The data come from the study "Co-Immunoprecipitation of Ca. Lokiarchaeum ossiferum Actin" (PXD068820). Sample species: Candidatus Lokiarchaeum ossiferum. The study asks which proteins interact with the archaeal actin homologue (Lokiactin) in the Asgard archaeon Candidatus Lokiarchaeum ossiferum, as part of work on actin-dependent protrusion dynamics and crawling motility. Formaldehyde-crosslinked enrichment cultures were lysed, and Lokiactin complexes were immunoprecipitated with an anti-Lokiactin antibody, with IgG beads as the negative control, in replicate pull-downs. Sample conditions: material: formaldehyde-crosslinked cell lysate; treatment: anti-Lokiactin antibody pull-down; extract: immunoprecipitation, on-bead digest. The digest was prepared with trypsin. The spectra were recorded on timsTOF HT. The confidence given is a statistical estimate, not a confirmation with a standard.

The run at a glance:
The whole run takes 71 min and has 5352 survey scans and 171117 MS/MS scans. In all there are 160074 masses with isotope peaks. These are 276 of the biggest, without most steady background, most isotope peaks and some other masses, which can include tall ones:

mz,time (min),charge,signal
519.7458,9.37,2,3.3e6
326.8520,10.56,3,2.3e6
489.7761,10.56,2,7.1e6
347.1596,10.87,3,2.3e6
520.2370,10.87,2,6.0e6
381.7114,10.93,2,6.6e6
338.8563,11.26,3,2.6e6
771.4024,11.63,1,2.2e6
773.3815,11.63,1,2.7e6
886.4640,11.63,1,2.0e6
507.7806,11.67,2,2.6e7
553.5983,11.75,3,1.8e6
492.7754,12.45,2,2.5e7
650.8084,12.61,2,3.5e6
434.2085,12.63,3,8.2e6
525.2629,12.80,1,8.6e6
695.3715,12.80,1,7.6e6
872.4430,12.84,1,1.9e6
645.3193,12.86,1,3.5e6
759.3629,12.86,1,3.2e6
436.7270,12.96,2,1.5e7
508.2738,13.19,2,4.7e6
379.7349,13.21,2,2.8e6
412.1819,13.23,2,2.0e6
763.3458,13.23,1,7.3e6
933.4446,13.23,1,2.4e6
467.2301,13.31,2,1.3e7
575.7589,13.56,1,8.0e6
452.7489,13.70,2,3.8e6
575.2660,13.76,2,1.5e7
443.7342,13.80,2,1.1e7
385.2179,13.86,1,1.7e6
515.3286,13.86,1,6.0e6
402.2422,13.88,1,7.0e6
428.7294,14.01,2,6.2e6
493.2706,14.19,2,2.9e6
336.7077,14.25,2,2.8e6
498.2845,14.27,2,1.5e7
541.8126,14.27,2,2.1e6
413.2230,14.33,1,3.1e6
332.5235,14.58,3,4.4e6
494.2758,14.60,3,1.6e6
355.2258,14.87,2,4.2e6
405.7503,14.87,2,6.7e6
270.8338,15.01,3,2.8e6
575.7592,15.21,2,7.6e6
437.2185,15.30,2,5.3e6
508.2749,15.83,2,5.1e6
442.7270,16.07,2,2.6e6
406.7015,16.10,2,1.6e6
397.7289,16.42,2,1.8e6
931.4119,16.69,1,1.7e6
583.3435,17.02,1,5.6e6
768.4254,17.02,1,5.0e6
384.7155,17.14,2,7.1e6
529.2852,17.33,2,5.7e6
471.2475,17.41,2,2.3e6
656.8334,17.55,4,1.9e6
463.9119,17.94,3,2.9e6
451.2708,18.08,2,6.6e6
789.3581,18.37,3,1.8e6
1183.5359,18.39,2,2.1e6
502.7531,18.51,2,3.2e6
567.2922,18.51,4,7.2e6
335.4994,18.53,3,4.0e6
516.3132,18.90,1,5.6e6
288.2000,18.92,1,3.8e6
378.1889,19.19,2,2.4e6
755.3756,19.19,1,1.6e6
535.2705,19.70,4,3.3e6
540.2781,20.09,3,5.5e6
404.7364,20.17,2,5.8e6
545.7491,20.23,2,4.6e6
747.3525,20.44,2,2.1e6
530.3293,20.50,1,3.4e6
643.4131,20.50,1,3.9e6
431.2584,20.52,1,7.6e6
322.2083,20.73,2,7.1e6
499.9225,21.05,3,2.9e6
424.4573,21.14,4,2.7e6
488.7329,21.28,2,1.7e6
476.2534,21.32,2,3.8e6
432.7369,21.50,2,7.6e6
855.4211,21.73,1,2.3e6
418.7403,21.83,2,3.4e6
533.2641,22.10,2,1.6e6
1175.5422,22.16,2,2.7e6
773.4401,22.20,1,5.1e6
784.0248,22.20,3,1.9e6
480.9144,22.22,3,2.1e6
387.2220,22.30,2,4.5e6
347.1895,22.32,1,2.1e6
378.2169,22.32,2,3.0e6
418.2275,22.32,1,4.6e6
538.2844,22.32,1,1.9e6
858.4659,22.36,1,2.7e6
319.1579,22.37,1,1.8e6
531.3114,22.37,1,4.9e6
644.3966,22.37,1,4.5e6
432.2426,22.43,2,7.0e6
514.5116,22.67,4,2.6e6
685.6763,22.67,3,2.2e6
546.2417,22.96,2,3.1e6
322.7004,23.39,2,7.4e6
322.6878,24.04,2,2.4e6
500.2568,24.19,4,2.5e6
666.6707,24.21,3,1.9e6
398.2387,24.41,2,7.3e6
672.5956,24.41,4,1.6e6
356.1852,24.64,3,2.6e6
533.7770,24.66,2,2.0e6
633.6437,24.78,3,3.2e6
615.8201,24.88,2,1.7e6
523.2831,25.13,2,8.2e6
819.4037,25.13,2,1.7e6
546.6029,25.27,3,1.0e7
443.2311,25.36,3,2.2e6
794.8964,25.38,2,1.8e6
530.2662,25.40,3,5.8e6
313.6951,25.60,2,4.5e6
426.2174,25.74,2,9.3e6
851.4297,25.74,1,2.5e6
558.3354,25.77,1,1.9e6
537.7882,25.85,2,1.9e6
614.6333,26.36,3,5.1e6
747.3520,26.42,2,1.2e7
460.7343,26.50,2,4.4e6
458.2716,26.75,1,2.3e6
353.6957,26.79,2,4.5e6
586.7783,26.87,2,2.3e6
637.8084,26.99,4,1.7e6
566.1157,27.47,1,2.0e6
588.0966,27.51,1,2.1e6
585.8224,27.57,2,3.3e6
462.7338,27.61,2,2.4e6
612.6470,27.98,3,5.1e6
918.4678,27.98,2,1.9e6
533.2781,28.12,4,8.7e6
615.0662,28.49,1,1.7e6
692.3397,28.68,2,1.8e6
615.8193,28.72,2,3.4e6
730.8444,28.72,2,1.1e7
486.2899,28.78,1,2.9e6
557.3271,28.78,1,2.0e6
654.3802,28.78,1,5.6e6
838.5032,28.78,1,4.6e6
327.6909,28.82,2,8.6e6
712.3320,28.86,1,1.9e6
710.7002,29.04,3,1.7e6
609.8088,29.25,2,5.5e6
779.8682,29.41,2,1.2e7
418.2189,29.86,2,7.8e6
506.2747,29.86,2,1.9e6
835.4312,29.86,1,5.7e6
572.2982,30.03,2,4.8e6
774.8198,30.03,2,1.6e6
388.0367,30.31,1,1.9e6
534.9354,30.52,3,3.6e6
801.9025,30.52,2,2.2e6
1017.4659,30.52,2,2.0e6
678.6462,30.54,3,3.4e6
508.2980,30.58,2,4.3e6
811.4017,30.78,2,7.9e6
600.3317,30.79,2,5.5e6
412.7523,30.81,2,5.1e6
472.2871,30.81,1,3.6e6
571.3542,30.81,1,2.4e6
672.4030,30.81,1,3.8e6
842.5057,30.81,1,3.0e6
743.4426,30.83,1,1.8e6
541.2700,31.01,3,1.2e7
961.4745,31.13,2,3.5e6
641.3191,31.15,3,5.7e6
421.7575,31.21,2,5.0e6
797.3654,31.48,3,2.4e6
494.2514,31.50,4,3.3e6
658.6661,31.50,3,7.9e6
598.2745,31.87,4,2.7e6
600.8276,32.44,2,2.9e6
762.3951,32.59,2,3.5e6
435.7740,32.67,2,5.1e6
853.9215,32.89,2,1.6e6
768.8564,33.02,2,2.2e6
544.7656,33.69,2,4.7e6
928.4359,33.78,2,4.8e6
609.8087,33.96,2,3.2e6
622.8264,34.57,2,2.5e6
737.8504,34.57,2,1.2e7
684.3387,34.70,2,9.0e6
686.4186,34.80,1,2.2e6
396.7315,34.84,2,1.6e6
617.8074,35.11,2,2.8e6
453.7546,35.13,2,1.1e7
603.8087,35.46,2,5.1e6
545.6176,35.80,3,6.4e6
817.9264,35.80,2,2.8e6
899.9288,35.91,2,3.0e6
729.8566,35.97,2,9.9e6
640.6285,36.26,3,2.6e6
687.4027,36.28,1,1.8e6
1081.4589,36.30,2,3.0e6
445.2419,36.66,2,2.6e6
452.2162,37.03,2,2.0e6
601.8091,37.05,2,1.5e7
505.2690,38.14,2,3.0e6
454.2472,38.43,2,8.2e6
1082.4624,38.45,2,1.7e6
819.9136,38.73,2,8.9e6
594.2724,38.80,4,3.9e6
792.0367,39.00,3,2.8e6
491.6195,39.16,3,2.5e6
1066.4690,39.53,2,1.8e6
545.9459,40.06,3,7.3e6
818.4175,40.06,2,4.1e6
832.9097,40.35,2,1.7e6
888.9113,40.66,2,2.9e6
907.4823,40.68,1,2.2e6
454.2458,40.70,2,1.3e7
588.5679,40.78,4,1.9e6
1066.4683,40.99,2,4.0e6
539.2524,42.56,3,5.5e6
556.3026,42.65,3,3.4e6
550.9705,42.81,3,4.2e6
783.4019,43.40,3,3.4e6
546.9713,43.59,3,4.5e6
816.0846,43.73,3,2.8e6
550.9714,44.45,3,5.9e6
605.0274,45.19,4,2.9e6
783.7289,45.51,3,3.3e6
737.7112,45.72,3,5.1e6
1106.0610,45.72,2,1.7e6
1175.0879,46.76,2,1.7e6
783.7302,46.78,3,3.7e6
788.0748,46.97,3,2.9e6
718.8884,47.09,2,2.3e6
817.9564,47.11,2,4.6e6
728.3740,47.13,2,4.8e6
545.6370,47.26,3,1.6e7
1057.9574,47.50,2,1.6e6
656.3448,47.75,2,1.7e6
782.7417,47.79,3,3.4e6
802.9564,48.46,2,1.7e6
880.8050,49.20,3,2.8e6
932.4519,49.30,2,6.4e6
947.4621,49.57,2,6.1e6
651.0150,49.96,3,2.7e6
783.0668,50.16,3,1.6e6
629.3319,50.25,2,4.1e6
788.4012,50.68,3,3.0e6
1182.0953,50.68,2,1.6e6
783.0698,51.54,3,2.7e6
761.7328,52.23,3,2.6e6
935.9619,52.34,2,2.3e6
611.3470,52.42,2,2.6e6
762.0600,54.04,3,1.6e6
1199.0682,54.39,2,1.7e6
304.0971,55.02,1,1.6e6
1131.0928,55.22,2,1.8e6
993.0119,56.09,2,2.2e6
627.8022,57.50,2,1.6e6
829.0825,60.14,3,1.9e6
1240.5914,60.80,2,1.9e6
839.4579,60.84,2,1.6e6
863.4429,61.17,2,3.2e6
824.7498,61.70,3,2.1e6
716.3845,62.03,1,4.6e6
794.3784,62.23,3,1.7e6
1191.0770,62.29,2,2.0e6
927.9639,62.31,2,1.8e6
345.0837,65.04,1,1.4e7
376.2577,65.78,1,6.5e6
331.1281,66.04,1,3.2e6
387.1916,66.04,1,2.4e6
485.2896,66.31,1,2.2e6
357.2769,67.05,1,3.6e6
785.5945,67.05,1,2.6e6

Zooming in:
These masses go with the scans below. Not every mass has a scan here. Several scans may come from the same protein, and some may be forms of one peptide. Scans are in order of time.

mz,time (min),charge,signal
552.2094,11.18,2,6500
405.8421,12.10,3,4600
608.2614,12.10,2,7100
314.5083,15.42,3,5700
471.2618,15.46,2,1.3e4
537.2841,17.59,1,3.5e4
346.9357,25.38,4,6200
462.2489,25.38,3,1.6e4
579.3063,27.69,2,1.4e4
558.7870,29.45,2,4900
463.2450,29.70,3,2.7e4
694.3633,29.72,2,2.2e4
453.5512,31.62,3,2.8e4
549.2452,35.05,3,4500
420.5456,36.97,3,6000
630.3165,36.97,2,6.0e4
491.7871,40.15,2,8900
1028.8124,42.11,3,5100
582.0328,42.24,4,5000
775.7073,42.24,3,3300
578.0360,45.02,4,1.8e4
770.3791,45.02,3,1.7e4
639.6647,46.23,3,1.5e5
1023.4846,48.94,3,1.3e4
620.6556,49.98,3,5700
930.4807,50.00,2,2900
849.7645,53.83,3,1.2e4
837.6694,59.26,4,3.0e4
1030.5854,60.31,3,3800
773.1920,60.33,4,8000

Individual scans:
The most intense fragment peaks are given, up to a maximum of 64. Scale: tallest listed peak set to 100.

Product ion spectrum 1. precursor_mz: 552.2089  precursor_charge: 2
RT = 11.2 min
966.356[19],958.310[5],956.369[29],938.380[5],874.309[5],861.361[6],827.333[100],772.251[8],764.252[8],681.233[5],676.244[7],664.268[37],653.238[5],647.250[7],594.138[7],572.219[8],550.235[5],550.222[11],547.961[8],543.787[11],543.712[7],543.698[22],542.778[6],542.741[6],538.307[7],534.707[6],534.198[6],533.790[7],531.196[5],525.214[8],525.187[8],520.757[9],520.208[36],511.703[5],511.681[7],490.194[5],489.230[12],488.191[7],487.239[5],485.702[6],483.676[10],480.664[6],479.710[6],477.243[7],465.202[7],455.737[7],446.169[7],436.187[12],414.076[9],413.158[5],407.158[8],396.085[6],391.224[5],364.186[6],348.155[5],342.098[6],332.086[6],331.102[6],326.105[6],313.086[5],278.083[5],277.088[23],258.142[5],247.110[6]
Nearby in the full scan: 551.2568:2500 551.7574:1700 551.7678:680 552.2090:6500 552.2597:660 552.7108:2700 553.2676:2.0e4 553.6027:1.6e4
Best match: M[Oxidation]EYNNC[Carbamidomethyl]EK
P(correct): 0.99
Also possible: n/a
Ions assigned: 436.187 is y3, 550.235 is y4, 664.268 is y5, 827.333 is y6, 956.369 is y7, 277.088 is b2, 258.142 is y2-H2O, 647.250 is y5-NH3, 938.380 is y7-H2O, 490.194 is b4-CH4SO, 520.208 is parent-CH4SO^2, 543.698 is parent-NH3^2, 407.158 is internal EYN

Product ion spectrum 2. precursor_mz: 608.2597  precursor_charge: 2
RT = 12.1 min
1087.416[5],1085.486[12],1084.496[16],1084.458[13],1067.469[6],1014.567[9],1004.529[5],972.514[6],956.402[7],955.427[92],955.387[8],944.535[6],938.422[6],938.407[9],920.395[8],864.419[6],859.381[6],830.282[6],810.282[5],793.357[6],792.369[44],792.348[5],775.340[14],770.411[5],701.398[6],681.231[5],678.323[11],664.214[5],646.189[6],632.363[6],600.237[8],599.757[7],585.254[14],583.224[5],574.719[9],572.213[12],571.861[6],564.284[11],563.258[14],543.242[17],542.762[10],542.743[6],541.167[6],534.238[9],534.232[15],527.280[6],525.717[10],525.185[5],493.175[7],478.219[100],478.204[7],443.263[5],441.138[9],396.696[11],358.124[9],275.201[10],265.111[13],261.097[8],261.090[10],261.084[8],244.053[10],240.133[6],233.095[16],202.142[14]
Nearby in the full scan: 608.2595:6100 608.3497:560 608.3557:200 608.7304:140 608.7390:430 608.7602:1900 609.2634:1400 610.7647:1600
Best match: MEYNNC[Carbamidomethyl]EKK
P(correct): 0.99
Also possible: n/a
Ions assigned: 564.284 is y4, 678.323 is y5, 792.369 is y6, 955.427 is y7, 478.219 is y7^2, 1084.458 is y8, 542.743 is y8^2, 261.090 is b2, 775.340 is y6-NH3, 938.407 is y7-NH3, 534.232 is y8-NH3^2, 233.095 is a2, 599.757 is parent-NH3^2

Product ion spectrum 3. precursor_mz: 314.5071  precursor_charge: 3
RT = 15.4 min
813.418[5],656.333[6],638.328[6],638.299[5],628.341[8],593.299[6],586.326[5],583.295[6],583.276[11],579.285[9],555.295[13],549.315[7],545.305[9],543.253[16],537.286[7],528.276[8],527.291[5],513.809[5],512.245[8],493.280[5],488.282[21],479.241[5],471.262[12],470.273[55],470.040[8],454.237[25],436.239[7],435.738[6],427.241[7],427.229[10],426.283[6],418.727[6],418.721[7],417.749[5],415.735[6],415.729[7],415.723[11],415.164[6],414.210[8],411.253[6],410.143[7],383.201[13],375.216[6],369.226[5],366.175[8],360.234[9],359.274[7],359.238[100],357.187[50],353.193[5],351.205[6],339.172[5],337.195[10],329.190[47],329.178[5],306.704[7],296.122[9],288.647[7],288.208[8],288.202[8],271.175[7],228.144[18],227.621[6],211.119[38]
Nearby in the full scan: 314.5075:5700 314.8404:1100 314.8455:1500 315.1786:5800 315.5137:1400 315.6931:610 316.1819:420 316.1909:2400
Best match: AREPEAIR
P(correct): 0.99
Also possible: n/a
Ions assigned: 288.202 is y2, 359.238 is y3, 488.282 is y4, 435.738 is y7^2, 228.144 is b2, 357.187 is b3, 454.237 is b4, 227.621 is b4^2, 583.276 is b5, 271.175 is y2-NH3, 470.273 is y4-H2O, 471.262 is y4-NH3, 427.229 is y7-NH3^2, 211.119 is b2-NH3, 339.172 is b3-H2O, 329.190 is a3, 383.201 is internal REP, 512.245 is internal REPE

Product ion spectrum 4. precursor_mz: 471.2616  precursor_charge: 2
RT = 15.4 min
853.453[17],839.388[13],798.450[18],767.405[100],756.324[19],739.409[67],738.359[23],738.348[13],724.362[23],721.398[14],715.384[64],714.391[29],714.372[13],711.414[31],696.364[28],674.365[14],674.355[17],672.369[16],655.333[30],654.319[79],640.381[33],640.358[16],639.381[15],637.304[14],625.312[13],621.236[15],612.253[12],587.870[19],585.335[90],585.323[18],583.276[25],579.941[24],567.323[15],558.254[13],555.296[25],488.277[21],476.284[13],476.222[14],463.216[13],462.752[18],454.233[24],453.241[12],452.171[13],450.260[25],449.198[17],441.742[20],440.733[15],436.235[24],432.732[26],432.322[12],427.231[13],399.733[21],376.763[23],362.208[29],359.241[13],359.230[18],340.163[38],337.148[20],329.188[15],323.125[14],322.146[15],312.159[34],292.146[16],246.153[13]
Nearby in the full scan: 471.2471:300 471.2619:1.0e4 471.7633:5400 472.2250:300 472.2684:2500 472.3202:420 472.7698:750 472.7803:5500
The same neutral mass as scan 3, in a different charge state and at about the same time. The peaks in common include scan 3's b4, b5, y3 and y4.
Best match: AREPEAIR
P(correct): 0.99
Also possible: n/a
Ions assigned: 359.241 is y3, 488.277 is y4, 585.335 is y5, 714.372 is y6, 454.233 is b4, 583.276 is b5, 292.146 is b5^2, 654.319 is b6, 767.405 is b7, 567.323 is y5-H2O, 696.364 is y6-H2O, 853.453 is y7-NH3, 427.231 is y7-NH3^2, 340.163 is b3-NH3, 436.235 is b4-H2O, 637.304 is b6-NH3, 329.188 is a3, 739.409 is a7, 462.752 is parent-NH3^2

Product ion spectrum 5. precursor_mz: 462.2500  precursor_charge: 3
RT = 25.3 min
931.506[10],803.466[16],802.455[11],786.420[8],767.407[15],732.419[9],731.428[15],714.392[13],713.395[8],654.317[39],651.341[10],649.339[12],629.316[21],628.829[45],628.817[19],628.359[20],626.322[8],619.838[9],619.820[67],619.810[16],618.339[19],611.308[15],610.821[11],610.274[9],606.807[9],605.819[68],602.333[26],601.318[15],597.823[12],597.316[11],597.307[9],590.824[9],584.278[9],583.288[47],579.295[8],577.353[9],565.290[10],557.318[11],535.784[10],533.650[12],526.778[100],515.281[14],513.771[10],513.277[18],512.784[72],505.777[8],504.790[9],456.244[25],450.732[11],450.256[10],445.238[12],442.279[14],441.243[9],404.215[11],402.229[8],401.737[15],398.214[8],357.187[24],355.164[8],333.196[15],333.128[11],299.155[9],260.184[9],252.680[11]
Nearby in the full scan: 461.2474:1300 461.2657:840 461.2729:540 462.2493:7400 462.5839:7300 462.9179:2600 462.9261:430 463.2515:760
Relative to scan 4, this peptide measures about 443.22 Da heavier. Shared peaks include scan 4's b5, b6 and b7. Moved by the same mass: that scan's y3 to 802.455 (y6 here), y4 to 931.506 (y7 here).
Best match: AREPEAIREWK
P(correct): 0.99
Also possible: n/a
Ions assigned: 333.196 is y2, 618.339 is y4, 731.428 is y5, 802.455 is y6, 401.737 is y6^2, 931.506 is y7, 579.295 is y9^2, 357.187 is b3, 583.288 is b5, 654.317 is b6, 767.407 is b7, 526.778 is b9^2, 619.820 is b10^2, 601.318 is y4-NH3, 713.395 is y5-H2O, 714.392 is y5-NH3, 505.777 is y8-H2O^2, 610.821 is b10-H2O^2, 611.308 is b10-NH3^2, 456.244 is parent-H2O^3

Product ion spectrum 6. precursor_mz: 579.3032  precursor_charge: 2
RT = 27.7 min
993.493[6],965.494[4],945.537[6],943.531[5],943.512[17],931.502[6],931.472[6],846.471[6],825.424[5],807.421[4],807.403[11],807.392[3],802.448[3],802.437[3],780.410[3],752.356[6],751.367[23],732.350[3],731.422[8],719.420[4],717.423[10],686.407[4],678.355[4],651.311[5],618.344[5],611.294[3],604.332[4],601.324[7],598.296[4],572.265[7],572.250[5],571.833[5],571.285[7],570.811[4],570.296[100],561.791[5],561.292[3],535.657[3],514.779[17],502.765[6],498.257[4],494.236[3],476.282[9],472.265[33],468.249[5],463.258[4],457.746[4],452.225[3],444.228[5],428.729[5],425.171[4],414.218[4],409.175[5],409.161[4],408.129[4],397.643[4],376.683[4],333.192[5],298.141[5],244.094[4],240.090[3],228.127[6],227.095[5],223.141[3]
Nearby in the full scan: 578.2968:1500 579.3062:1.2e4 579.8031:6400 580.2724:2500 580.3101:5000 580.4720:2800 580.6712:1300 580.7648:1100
Against scan 5, this peptide measures about 227.14 Da lighter. Recurring here: that scan's y2, y4, y5, y6 and y7.
Best match: EPEAIREWK
P(correct): 0.99
Also possible: n/a
Ions assigned: 333.192 is y2, 618.344 is y4, 731.422 is y5, 802.448 is y6, 931.502 is y7, 514.779 is y8^2, 825.424 is b7, 444.228 is y3-H2O, 457.746 is y7-NH3^2, 409.175 is b4-H2O, 678.355 is b6-H2O, 807.403 is b7-H2O, 993.493 is b8-H2O, 570.296 is parent-H2O^2, 298.141 is internal PEA

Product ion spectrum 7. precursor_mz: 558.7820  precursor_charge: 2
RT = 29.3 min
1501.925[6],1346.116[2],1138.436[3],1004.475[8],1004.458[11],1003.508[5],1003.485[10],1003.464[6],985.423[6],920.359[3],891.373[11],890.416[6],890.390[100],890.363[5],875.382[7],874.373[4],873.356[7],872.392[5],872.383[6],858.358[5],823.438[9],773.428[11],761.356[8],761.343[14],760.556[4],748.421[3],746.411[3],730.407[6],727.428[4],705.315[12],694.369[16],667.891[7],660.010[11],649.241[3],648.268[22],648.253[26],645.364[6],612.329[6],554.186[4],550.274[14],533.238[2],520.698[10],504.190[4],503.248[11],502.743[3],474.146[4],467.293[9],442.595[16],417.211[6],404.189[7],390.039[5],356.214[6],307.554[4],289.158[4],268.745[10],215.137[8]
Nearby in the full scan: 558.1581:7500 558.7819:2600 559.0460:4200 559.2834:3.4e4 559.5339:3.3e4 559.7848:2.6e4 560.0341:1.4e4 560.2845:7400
Best match: IIEIDEDNR
P(correct): 0.99
Also possible: n/a
Ions assigned: 289.158 is y2, 404.189 is y3, 533.238 is y4, 648.253 is y5, 761.343 is y6, 890.390 is y7, 1003.464 is y8, 356.214 is b3, 872.383 is y7-H2O, 873.356 is y7-NH3, 550.274 is parent-NH3^2, 474.146 is internal DEDN

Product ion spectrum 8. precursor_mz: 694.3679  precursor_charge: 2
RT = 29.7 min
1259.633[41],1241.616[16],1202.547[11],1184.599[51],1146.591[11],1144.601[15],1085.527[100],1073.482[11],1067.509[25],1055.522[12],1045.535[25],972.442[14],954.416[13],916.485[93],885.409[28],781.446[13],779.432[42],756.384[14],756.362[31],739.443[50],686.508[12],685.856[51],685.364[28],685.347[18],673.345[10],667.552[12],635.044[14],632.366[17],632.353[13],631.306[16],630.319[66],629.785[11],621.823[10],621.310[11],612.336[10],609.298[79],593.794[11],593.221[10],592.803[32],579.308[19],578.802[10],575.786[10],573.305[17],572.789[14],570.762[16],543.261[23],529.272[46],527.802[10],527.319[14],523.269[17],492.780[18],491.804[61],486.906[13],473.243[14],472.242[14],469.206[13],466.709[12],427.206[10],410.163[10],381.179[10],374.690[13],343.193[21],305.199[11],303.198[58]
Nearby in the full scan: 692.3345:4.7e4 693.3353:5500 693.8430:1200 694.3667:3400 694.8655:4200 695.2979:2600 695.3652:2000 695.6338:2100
Best match: KDVEHFESIVGK
P(correct): 0.99
Also possible: n/a
Ions assigned: 303.198 is y3, 632.366 is y6, 779.432 is y7, 916.485 is y8, 1045.535 is y9, 523.269 is y9^2, 1144.601 is y10, 1259.633 is y11, 630.319 is y11^2, 343.193 is b3, 472.242 is b4, 609.298 is b5, 756.362 is b6, 885.409 is b7, 972.442 is b8, 1085.527 is b9, 543.261 is b9^2, 1184.599 is b10, 592.803 is b10^2, 1241.616 is b11, 621.310 is b11^2, 954.416 is b8-H2O, 1067.509 is b9-H2O, 685.364 is parent-H2O^2, 685.856 is parent-NH3^2

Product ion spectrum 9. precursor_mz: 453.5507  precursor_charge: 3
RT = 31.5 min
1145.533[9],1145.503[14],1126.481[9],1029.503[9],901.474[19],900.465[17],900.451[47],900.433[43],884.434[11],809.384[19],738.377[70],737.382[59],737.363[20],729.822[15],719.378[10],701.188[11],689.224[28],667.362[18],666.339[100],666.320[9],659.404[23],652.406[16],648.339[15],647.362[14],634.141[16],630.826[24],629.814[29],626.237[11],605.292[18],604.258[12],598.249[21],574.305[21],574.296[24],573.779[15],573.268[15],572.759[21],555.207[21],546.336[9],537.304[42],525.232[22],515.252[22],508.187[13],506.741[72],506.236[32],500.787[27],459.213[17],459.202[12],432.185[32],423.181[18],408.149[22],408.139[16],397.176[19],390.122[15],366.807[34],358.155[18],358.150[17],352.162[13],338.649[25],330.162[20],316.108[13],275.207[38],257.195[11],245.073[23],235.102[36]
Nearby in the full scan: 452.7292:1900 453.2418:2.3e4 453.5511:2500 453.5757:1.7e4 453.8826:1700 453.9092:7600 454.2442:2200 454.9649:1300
Best match: TIDEYAEDFKK
P(correct): 0.99
Also possible: n/a
Ions assigned: 275.207 is y2, 537.304 is y4, 666.339 is y5, 737.382 is y6, 900.451 is y7, 1029.503 is y8, 515.252 is y8^2, 572.759 is y9^2, 330.162 is b3, 459.213 is b4, 257.195 is y2-H2O, 648.339 is y5-H2O, 719.378 is y6-H2O, 506.236 is y8-H2O^2, 506.741 is y8-NH3^2, 604.258 is b5-H2O, 408.139 is internal DEY

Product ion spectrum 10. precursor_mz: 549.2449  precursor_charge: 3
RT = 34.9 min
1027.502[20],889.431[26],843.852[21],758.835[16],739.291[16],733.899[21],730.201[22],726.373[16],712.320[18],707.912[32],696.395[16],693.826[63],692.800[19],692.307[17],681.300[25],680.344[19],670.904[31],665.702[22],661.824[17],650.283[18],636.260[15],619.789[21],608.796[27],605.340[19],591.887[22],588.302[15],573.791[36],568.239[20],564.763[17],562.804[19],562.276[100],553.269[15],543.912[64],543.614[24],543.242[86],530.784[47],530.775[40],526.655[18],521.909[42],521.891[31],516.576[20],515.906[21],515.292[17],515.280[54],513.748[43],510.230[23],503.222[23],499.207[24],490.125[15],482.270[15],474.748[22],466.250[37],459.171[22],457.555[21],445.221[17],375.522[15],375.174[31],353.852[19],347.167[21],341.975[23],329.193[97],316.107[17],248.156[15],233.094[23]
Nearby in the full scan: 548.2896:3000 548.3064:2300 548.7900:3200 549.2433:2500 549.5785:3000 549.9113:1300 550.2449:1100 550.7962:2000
Best match: EMFDPHYIM[Oxidation]HPGR
P(correct): 0.99
Also possible: n/a
Ions assigned: 329.193 is y3, 466.250 is y4, 726.373 is y6, 889.431 is y7, 445.221 is y7^2, 513.748 is y8^2, 562.276 is y9^2, 619.789 is y10^2, 758.835 is y12^2, 739.291 is b6-H2O, 233.094 is a2, 543.242 is parent-H2O^3

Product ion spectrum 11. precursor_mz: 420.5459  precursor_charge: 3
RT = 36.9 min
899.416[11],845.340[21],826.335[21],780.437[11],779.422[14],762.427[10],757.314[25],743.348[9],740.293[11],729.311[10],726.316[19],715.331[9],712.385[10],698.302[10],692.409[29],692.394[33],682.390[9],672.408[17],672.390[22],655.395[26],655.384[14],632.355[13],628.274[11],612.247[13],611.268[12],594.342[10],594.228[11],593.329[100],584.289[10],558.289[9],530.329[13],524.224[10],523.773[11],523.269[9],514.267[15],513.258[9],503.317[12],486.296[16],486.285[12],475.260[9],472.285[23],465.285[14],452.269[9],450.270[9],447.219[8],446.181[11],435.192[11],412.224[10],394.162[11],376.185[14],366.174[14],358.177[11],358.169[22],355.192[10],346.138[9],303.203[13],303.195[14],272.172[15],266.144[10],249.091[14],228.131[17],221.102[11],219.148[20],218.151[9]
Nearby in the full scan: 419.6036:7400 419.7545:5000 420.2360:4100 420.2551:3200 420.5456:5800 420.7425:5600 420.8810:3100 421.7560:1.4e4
Against scan 8, this peptide measures about 128.11 Da lighter. Shared peaks include that scan's y3, y6, y7 and y9^2. Moved by the same mass: that scan's b7 to 757.314 (b6 here).
Best match: DVEHFESIVGK
P(correct): 0.99
Also possible: n/a
Ions assigned: 303.203 is y3, 503.317 is y5, 632.355 is y6, 779.422 is y7, 523.269 is y9^2, 628.274 is b5, 757.314 is b6, 486.296 is y5-NH3, 514.267 is y9-H2O^2, 826.335 is b7-H2O, 523.773 is y9^2 M+1

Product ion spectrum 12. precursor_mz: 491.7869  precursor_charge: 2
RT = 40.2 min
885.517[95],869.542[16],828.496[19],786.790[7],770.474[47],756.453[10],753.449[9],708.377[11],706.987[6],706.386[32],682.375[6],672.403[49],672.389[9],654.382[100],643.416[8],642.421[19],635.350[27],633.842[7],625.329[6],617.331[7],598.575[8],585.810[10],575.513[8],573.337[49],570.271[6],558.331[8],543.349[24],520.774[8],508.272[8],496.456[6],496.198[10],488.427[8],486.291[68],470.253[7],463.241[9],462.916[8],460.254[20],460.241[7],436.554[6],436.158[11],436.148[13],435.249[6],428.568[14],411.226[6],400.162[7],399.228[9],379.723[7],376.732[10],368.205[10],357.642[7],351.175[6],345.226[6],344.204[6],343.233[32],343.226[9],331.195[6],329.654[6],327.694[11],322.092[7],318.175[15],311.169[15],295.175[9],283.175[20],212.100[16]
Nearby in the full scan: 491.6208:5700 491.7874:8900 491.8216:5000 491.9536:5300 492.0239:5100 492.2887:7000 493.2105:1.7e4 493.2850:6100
Best match: PGGVVLDLGR
P(correct): 0.99
Also possible: n/a
Ions assigned: 345.226 is y3, 460.254 is y4, 573.337 is y5, 672.403 is y6, 828.496 is y8, 885.517 is y9, 212.100 is b3, 311.169 is b4, 283.175 is a4, 399.228 is internal LDLG

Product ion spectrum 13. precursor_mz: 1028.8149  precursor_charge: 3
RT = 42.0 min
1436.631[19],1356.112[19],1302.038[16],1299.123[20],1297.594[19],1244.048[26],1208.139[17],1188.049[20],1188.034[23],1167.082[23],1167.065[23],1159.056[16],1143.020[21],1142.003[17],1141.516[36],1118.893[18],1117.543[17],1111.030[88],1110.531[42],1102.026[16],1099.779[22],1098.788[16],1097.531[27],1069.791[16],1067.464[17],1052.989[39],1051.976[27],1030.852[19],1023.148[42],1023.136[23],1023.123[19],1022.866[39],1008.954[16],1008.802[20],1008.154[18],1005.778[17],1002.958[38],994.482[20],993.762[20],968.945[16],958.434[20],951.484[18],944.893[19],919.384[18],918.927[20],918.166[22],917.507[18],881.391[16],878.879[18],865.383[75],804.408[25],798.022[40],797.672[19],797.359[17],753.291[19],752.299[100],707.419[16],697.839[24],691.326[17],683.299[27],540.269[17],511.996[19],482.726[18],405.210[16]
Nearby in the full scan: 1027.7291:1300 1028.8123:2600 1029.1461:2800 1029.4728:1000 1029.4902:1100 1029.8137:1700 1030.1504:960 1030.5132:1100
Best match: VLYDAELSQM[Oxidation]QTHVSDTSVVLSM[Oxidation]DNNR
P(correct): 0.90
Also possible: n/a
Ions assigned: 752.299 is y6, 865.383 is y7, 482.726 is y8^2, 1297.594 is y23^2, 1436.631 is y25^2, 691.326 is b6, 804.408 is b7, 1110.531 is b20^2, 1167.065 is b21^2, 1002.958 is b18-NH3^2, 1051.976 is b19-H2O^2, 1102.026 is b20-NH3^2, 1023.136 is parent-NH3^3, 1111.030 is b20^2 M+1

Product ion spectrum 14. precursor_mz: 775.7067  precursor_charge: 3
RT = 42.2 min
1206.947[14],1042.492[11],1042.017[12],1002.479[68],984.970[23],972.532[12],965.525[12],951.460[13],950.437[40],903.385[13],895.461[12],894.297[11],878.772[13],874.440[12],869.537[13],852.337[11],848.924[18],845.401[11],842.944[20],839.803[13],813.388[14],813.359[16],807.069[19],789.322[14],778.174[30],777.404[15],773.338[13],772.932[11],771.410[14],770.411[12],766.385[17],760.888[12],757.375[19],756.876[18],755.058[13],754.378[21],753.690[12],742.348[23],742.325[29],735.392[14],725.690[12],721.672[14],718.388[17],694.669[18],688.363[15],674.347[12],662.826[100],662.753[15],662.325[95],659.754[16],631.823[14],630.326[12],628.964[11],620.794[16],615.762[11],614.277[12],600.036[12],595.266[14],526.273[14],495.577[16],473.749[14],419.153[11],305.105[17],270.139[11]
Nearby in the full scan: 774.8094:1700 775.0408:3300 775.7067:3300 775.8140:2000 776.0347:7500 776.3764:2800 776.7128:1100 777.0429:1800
Best match: GWINYRPDPYIHAPM[Oxidation]TYSK
P(correct): 0.90
Also possible: n/a
Ions assigned: 742.348 is y6, 813.388 is y7, 950.437 is y8, 662.325 is y11^2, 984.970 is y16^2, 1002.479 is b8, 756.876 is b12^2, 630.326 is y11-CH4SO^2, 754.378 is parent-CH4SO^3, 662.826 is y11^2 M+1, 757.375 is b12^2 M+1

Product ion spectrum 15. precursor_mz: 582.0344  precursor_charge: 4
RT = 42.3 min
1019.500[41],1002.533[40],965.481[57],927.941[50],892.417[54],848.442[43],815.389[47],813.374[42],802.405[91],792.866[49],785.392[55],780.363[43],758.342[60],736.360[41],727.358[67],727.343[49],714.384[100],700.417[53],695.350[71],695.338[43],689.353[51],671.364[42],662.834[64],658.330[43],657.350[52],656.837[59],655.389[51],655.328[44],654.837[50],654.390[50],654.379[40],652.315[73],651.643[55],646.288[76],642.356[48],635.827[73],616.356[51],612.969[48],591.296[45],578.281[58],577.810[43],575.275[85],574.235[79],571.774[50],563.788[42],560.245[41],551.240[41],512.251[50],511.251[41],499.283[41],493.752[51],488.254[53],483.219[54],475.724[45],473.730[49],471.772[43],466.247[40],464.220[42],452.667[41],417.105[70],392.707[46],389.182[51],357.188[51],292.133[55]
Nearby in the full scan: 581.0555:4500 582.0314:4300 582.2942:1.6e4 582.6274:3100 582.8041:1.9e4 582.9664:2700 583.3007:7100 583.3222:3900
Best match: not identified

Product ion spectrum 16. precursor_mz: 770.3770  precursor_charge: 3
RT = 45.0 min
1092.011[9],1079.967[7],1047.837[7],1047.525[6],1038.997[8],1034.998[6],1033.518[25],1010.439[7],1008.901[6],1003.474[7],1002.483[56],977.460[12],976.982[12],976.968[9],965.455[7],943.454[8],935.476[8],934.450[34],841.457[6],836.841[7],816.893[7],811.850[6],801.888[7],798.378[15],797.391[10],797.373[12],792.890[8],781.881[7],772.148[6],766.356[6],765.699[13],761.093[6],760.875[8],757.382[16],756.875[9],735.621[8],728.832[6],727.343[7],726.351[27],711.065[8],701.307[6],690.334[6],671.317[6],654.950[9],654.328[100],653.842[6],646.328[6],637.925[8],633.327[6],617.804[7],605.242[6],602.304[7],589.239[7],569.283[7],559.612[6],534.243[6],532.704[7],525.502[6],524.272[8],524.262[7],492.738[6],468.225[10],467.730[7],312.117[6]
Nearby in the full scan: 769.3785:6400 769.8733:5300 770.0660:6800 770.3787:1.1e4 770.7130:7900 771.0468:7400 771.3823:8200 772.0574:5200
Compared with scan 14, this peptide measures about 15.99 Da lighter. Recurring here: scan 14's b8 and b12^2. Shifted by that mass, divided by the ion's charge: that scan's y6 to 726.351, y7 to 797.391, y8 to 934.450, y11^2 to 654.328, y16^2 to 976.968.
Best match: GWINYRPDPYIHAPMTYSK
P(correct): 0.90
Also possible: n/a
Ions assigned: 726.351 is y6, 797.391 is y7, 934.450 is y8, 467.730 is y8^2, 1047.525 is y9, 524.272 is y9^2, 654.328 is y11^2, 976.968 is y16^2, 1033.518 is y17^2, 1002.483 is b8, 756.875 is b12^2, 492.738 is b8-H2O^2

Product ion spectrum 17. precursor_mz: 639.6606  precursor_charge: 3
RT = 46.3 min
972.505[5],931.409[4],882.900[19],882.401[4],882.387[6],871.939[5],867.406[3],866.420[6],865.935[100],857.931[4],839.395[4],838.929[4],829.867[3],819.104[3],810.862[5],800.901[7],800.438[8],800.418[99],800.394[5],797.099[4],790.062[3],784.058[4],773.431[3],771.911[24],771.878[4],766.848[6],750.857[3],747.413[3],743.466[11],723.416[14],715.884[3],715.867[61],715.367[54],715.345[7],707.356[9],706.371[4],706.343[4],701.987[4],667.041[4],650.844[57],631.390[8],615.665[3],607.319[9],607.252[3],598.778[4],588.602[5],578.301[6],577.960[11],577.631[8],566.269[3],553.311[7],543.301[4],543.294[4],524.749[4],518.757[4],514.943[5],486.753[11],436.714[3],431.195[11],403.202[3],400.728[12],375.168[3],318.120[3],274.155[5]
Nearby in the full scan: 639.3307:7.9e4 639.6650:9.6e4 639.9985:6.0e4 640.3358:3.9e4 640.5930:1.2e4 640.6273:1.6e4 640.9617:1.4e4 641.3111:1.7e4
Best match: SVMGLESQIGDC[Carbamidomethyl]IVRPR
P(correct): 0.99
Also possible: n/a
Ions assigned: 400.728 is y6^2, 972.505 is y8, 486.753 is y8^2, 543.301 is y9^2, 607.319 is y10^2, 650.844 is y11^2, 715.367 is y12^2, 771.911 is y13^2, 800.418 is y14^2, 865.935 is y15^2, 577.631 is y15^3, 375.168 is b4, 871.939 is b16^2, 706.371 is y12-H2O^2, 431.195 is internal MGLE, 577.960 is y15^3 M+1, 715.867 is y12^2 M+1

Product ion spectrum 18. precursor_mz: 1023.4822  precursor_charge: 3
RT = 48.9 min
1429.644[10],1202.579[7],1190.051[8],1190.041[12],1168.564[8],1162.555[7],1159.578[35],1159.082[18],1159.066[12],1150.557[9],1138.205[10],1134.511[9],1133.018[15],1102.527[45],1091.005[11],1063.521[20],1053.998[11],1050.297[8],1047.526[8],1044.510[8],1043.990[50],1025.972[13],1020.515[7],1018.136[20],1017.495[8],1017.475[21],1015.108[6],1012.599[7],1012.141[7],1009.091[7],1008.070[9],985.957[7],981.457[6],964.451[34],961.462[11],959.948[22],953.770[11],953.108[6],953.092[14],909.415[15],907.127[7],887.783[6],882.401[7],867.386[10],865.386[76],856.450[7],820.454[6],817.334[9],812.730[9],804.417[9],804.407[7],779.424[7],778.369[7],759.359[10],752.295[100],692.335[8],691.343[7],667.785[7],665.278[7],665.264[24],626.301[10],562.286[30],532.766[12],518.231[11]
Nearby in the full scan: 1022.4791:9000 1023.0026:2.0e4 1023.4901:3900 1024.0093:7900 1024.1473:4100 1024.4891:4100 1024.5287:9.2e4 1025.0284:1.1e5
Compared with scan 13, the neutral mass is about 16.00 Da lighter. The peaks in common include that scan's b7, y6 and y7. Shifted by that mass, divided by the ion's charge: that scan's b20^2 to 1102.527, b21^2 to 1159.066.
Best match: VLYDAELSQMQTHVSDTSVVLSM[Oxidation]DNNR
P(correct): 0.90
Also possible: n/a
Ions assigned: 518.231 is y4, 665.264 is y5, 752.295 is y6, 865.386 is y7, 964.451 is y8, 1063.521 is y9, 626.301 is y11^2, 1133.018 is y20^2, 562.286 is b5, 691.343 is b6, 804.417 is b7, 1150.557 is b10, 909.415 is b16^2, 959.948 is b17^2, 1102.527 is b20^2, 1159.066 is b21^2, 1202.579 is b22^2, 1043.990 is b19-H2O^2, 1017.475 is parent-H2O^3

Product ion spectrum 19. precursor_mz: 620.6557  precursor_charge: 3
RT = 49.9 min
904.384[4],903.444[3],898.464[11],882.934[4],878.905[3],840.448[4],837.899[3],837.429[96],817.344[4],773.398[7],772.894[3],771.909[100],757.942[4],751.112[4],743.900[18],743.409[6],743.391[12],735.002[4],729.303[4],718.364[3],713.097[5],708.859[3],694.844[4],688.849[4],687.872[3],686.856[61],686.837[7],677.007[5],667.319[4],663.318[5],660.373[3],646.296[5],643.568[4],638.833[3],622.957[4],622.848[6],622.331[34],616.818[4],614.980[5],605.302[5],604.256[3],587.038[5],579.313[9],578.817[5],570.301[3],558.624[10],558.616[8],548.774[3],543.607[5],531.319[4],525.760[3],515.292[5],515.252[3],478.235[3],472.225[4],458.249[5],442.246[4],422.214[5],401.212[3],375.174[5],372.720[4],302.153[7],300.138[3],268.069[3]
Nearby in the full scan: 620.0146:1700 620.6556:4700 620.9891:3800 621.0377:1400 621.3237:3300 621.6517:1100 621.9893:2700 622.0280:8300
Relative to scan 17, the neutral mass is about 57.01 Da lighter. Recurring here: that scan's b4. Shifted by that mass, divided by the ion's charge: that scan's y8^2 to 458.249, y10^2 to 578.817, y11^2 to 622.331, y12^2 to 686.856, y13^2 to 743.391.
Best match: SVMGLESQIGDCIVRPR
P(correct): 0.90
Also possible: n/a
Ions assigned: 458.249 is y8^2, 578.817 is y10^2, 622.331 is y11^2, 686.856 is y12^2, 743.391 is y13^2, 771.909 is y14^2, 837.429 is y15^2, 558.624 is y15^3, 375.174 is b4, 840.448 is y7-H2O, 898.464 is y8-NH3, 570.301 is y10-NH3^2, 300.138 is b3-H2O, 614.980 is parent-NH3^3, 302.153 is internal MGL, 743.900 is y13^2 M+1

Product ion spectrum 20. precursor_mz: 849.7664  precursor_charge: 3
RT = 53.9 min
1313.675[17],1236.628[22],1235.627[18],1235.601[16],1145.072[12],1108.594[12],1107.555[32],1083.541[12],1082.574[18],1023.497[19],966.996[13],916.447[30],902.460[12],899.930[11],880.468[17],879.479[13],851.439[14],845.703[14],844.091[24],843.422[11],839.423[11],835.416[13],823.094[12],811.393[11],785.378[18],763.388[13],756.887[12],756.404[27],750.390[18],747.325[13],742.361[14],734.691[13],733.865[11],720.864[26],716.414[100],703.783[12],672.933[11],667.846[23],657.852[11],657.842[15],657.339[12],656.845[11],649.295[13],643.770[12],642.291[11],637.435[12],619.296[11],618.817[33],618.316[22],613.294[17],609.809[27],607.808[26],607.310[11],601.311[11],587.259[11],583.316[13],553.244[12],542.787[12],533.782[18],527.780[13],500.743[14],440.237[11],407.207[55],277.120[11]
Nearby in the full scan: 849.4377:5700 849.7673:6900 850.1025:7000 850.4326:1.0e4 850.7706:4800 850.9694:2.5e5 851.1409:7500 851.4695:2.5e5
Best match: LEFGIAHNTVMVQGGNYPLVMTR
P(correct): 0.90
Also possible: n/a
Ions assigned: 407.207 is y3, 716.414 is y6, 879.479 is y7, 440.237 is y7^2, 1107.555 is y10, 1235.627 is y11, 618.316 is y11^2, 667.846 is y12^2, 1082.574 is b10, 607.310 is b11^2, 656.845 is b12^2, 720.864 is b13^2, 916.447 is b17^2, 609.809 is y11-NH3^2, 750.390 is b7-H2O, 844.091 is parent-NH3^3, 618.817 is y11^2 M+1, 1236.628 is y11 M+1

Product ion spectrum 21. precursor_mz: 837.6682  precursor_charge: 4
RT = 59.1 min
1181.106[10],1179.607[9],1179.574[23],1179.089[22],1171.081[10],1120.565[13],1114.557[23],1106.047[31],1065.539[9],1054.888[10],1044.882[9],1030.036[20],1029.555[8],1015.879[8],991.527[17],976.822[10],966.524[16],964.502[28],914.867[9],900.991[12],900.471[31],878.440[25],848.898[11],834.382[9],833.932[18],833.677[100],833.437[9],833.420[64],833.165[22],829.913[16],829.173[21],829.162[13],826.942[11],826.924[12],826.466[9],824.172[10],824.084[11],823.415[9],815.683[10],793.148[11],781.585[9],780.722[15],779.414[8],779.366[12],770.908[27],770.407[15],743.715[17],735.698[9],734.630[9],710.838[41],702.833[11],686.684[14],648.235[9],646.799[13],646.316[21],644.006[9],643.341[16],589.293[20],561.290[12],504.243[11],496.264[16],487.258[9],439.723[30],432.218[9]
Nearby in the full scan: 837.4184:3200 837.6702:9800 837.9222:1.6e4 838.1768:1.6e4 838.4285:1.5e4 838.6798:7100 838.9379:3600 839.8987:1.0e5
Best match: unassigned

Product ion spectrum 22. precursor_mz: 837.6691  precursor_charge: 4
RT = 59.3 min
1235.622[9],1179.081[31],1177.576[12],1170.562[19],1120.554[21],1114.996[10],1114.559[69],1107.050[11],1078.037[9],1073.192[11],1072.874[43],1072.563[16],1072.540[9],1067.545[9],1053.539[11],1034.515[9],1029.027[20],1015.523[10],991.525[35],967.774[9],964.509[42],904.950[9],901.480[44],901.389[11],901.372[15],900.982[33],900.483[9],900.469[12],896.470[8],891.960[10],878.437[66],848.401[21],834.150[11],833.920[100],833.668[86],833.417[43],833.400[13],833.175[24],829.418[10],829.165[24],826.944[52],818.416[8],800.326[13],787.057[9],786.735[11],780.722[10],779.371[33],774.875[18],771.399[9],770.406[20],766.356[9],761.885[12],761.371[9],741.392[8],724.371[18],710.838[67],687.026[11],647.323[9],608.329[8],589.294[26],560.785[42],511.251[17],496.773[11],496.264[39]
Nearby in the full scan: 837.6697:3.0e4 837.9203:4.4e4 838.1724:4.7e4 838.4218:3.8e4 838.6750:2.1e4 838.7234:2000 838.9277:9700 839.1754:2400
Best match: not identified

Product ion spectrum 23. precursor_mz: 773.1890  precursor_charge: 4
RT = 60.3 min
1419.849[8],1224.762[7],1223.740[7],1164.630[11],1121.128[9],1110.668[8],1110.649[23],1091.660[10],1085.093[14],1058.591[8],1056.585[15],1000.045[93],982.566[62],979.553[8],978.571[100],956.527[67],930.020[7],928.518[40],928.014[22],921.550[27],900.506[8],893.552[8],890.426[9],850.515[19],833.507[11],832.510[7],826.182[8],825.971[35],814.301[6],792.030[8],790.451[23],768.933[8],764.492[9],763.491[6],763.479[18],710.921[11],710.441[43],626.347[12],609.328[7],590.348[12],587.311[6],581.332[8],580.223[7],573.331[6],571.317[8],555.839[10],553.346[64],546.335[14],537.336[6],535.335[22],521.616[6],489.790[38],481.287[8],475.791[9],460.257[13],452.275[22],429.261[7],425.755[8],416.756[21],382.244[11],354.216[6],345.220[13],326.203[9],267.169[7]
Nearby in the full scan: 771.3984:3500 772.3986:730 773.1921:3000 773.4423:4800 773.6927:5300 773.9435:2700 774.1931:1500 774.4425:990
Against scan 12, this peptide measures about 2107.17 Da heavier. Shared peaks include that scan's y3, y4 and y5.
Best match: RIPVSPLSAGLSGGFAC[Carbamidomethyl]PVIKPGGVVLDLGR
P(correct): 0.99
Also possible: n/a
Ions assigned: 345.220 is y3, 460.257 is y4, 573.331 is y5, 982.566 is y10, 1110.668 is y11, 555.839 is y11^2, 1223.740 is y12, 1419.849 is y14, 710.441 is y14^2, 790.451 is y15^2, 825.971 is y16^2, 928.014 is y18^2, 956.527 is y19^2, 1000.045 is y20^2, 1056.585 is y21^2, 1085.093 is y22^2, 553.346 is b5, 763.479 is b7, 382.244 is b7^2, 850.515 is b8, 425.755 is b8^2, 921.550 is b9, 978.571 is b10, 489.790 is b10^2, 1091.660 is b11, 546.335 is b11^2, 535.335 is b5-H2O, 832.510 is b8-H2O, 416.756 is b8-H2O^2, 452.275 is b9-H2O^2, 537.336 is b11-H2O^2, 581.332 is b12-NH3^2, 893.552 is a9, 768.933 is parent-NH3^4, 928.518 is y18^2 M+1

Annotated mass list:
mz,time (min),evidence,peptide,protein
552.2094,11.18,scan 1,M[Oxidation]EYNNC[Carbamidomethyl]EK,FAD-binding PCMH-type domain-containing protein (A0ABY6I174)
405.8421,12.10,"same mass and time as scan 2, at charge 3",MEYNNC[Carbamidomethyl]EKK,FAD-binding PCMH-type domain-containing protein (A0ABY6I174)
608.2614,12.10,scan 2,MEYNNC[Carbamidomethyl]EKK,FAD-binding PCMH-type domain-containing protein (A0ABY6I174)
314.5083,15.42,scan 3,AREPEAIR,FAD-binding PCMH-type domain-containing protein (A0ABY6I174)
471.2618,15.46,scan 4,AREPEAIR,FAD-binding PCMH-type domain-containing protein (A0ABY6I174)
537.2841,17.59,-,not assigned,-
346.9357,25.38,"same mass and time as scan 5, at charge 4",AREPEAIREWK,FAD-binding PCMH-type domain-containing protein (A0ABY6I174)
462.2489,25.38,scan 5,AREPEAIREWK,FAD-binding PCMH-type domain-containing protein (A0ABY6I174)
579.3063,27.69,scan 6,EPEAIREWK,FAD-binding PCMH-type domain-containing protein (A0ABY6I174)
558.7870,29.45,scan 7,IIEIDEDNR,FAD-binding PCMH-type domain-containing protein (A0ABY6I174)
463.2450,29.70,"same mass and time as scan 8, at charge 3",KDVEHFESIVGK,FAD-binding PCMH-type domain-containing protein (A0ABY6I174)
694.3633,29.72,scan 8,KDVEHFESIVGK,FAD-binding PCMH-type domain-containing protein (A0ABY6I174)
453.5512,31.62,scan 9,TIDEYAEDFKK,FAD-binding PCMH-type domain-containing protein (A0ABY6I174)
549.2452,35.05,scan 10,EMFDPHYIM[Oxidation]HPGR,FAD-binding PCMH-type domain-containing protein (A0ABY6I174)
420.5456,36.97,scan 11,DVEHFESIVGK,FAD-binding PCMH-type domain-containing protein (A0ABY6I174)
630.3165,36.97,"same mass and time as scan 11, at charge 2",DVEHFESIVGK,FAD-binding PCMH-type domain-containing protein (A0ABY6I174)
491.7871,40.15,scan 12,PGGVVLDLGR,FAD-binding PCMH-type domain-containing protein (A0ABY6I174)
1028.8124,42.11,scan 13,VLYDAELSQM[Oxidation]QTHVSDTSVVLSM[Oxidation]DNNR,-
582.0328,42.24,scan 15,not assigned,-
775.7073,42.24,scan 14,GWINYRPDPYIHAPM[Oxidation]TYSK,FAD-binding PCMH-type domain-containing protein (A0ABY6I174)
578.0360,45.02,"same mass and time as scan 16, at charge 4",GWINYRPDPYIHAPMTYSK,FAD-binding PCMH-type domain-containing protein (A0ABY6I174)
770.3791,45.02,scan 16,GWINYRPDPYIHAPMTYSK,FAD-binding PCMH-type domain-containing protein (A0ABY6I174)
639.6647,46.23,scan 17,SVMGLESQIGDC[Carbamidomethyl]IVRPR,FAD-binding PCMH-type domain-containing protein (A0ABY6I174)
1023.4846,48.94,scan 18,VLYDAELSQMQTHVSDTSVVLSM[Oxidation]DNNR,-
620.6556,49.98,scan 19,SVMGLESQIGDCIVRPR,FAD-binding PCMH-type domain-containing protein (A0ABY6I174)
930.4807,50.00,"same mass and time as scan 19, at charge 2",SVMGLESQIGDCIVRPR,FAD-binding PCMH-type domain-containing protein (A0ABY6I174)
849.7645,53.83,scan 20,LEFGIAHNTVMVQGGNYPLVMTR,FAD-binding PCMH-type domain-containing protein (A0ABY6I174)
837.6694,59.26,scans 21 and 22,not assigned,-
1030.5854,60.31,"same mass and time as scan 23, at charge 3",RIPVSPLSAGLSGGFAC[Carbamidomethyl]PVIKPGGVVLDLGR,FAD-binding PCMH-type domain-containing protein (A0ABY6I174)
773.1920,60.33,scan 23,RIPVSPLSAGLSGGFAC[Carbamidomethyl]PVIKPGGVVLDLGR,FAD-binding PCMH-type domain-containing protein (A0ABY6I174)

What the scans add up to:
- Scans 1, 2, 3, 4, 5, 6, 7, 8, 9, 10, 11, 12, 14, 16, 17, 19, 20 and 23: 15 peptides of FAD-binding PCMH-type domain-containing protein (NEF87_004856, A0ABY6I174). These scans cover residues 1-20, 37-53, 69-99, 103-111, 258-280, 321-331, 334-344, 448-466 and 479-491 of its 495 residues.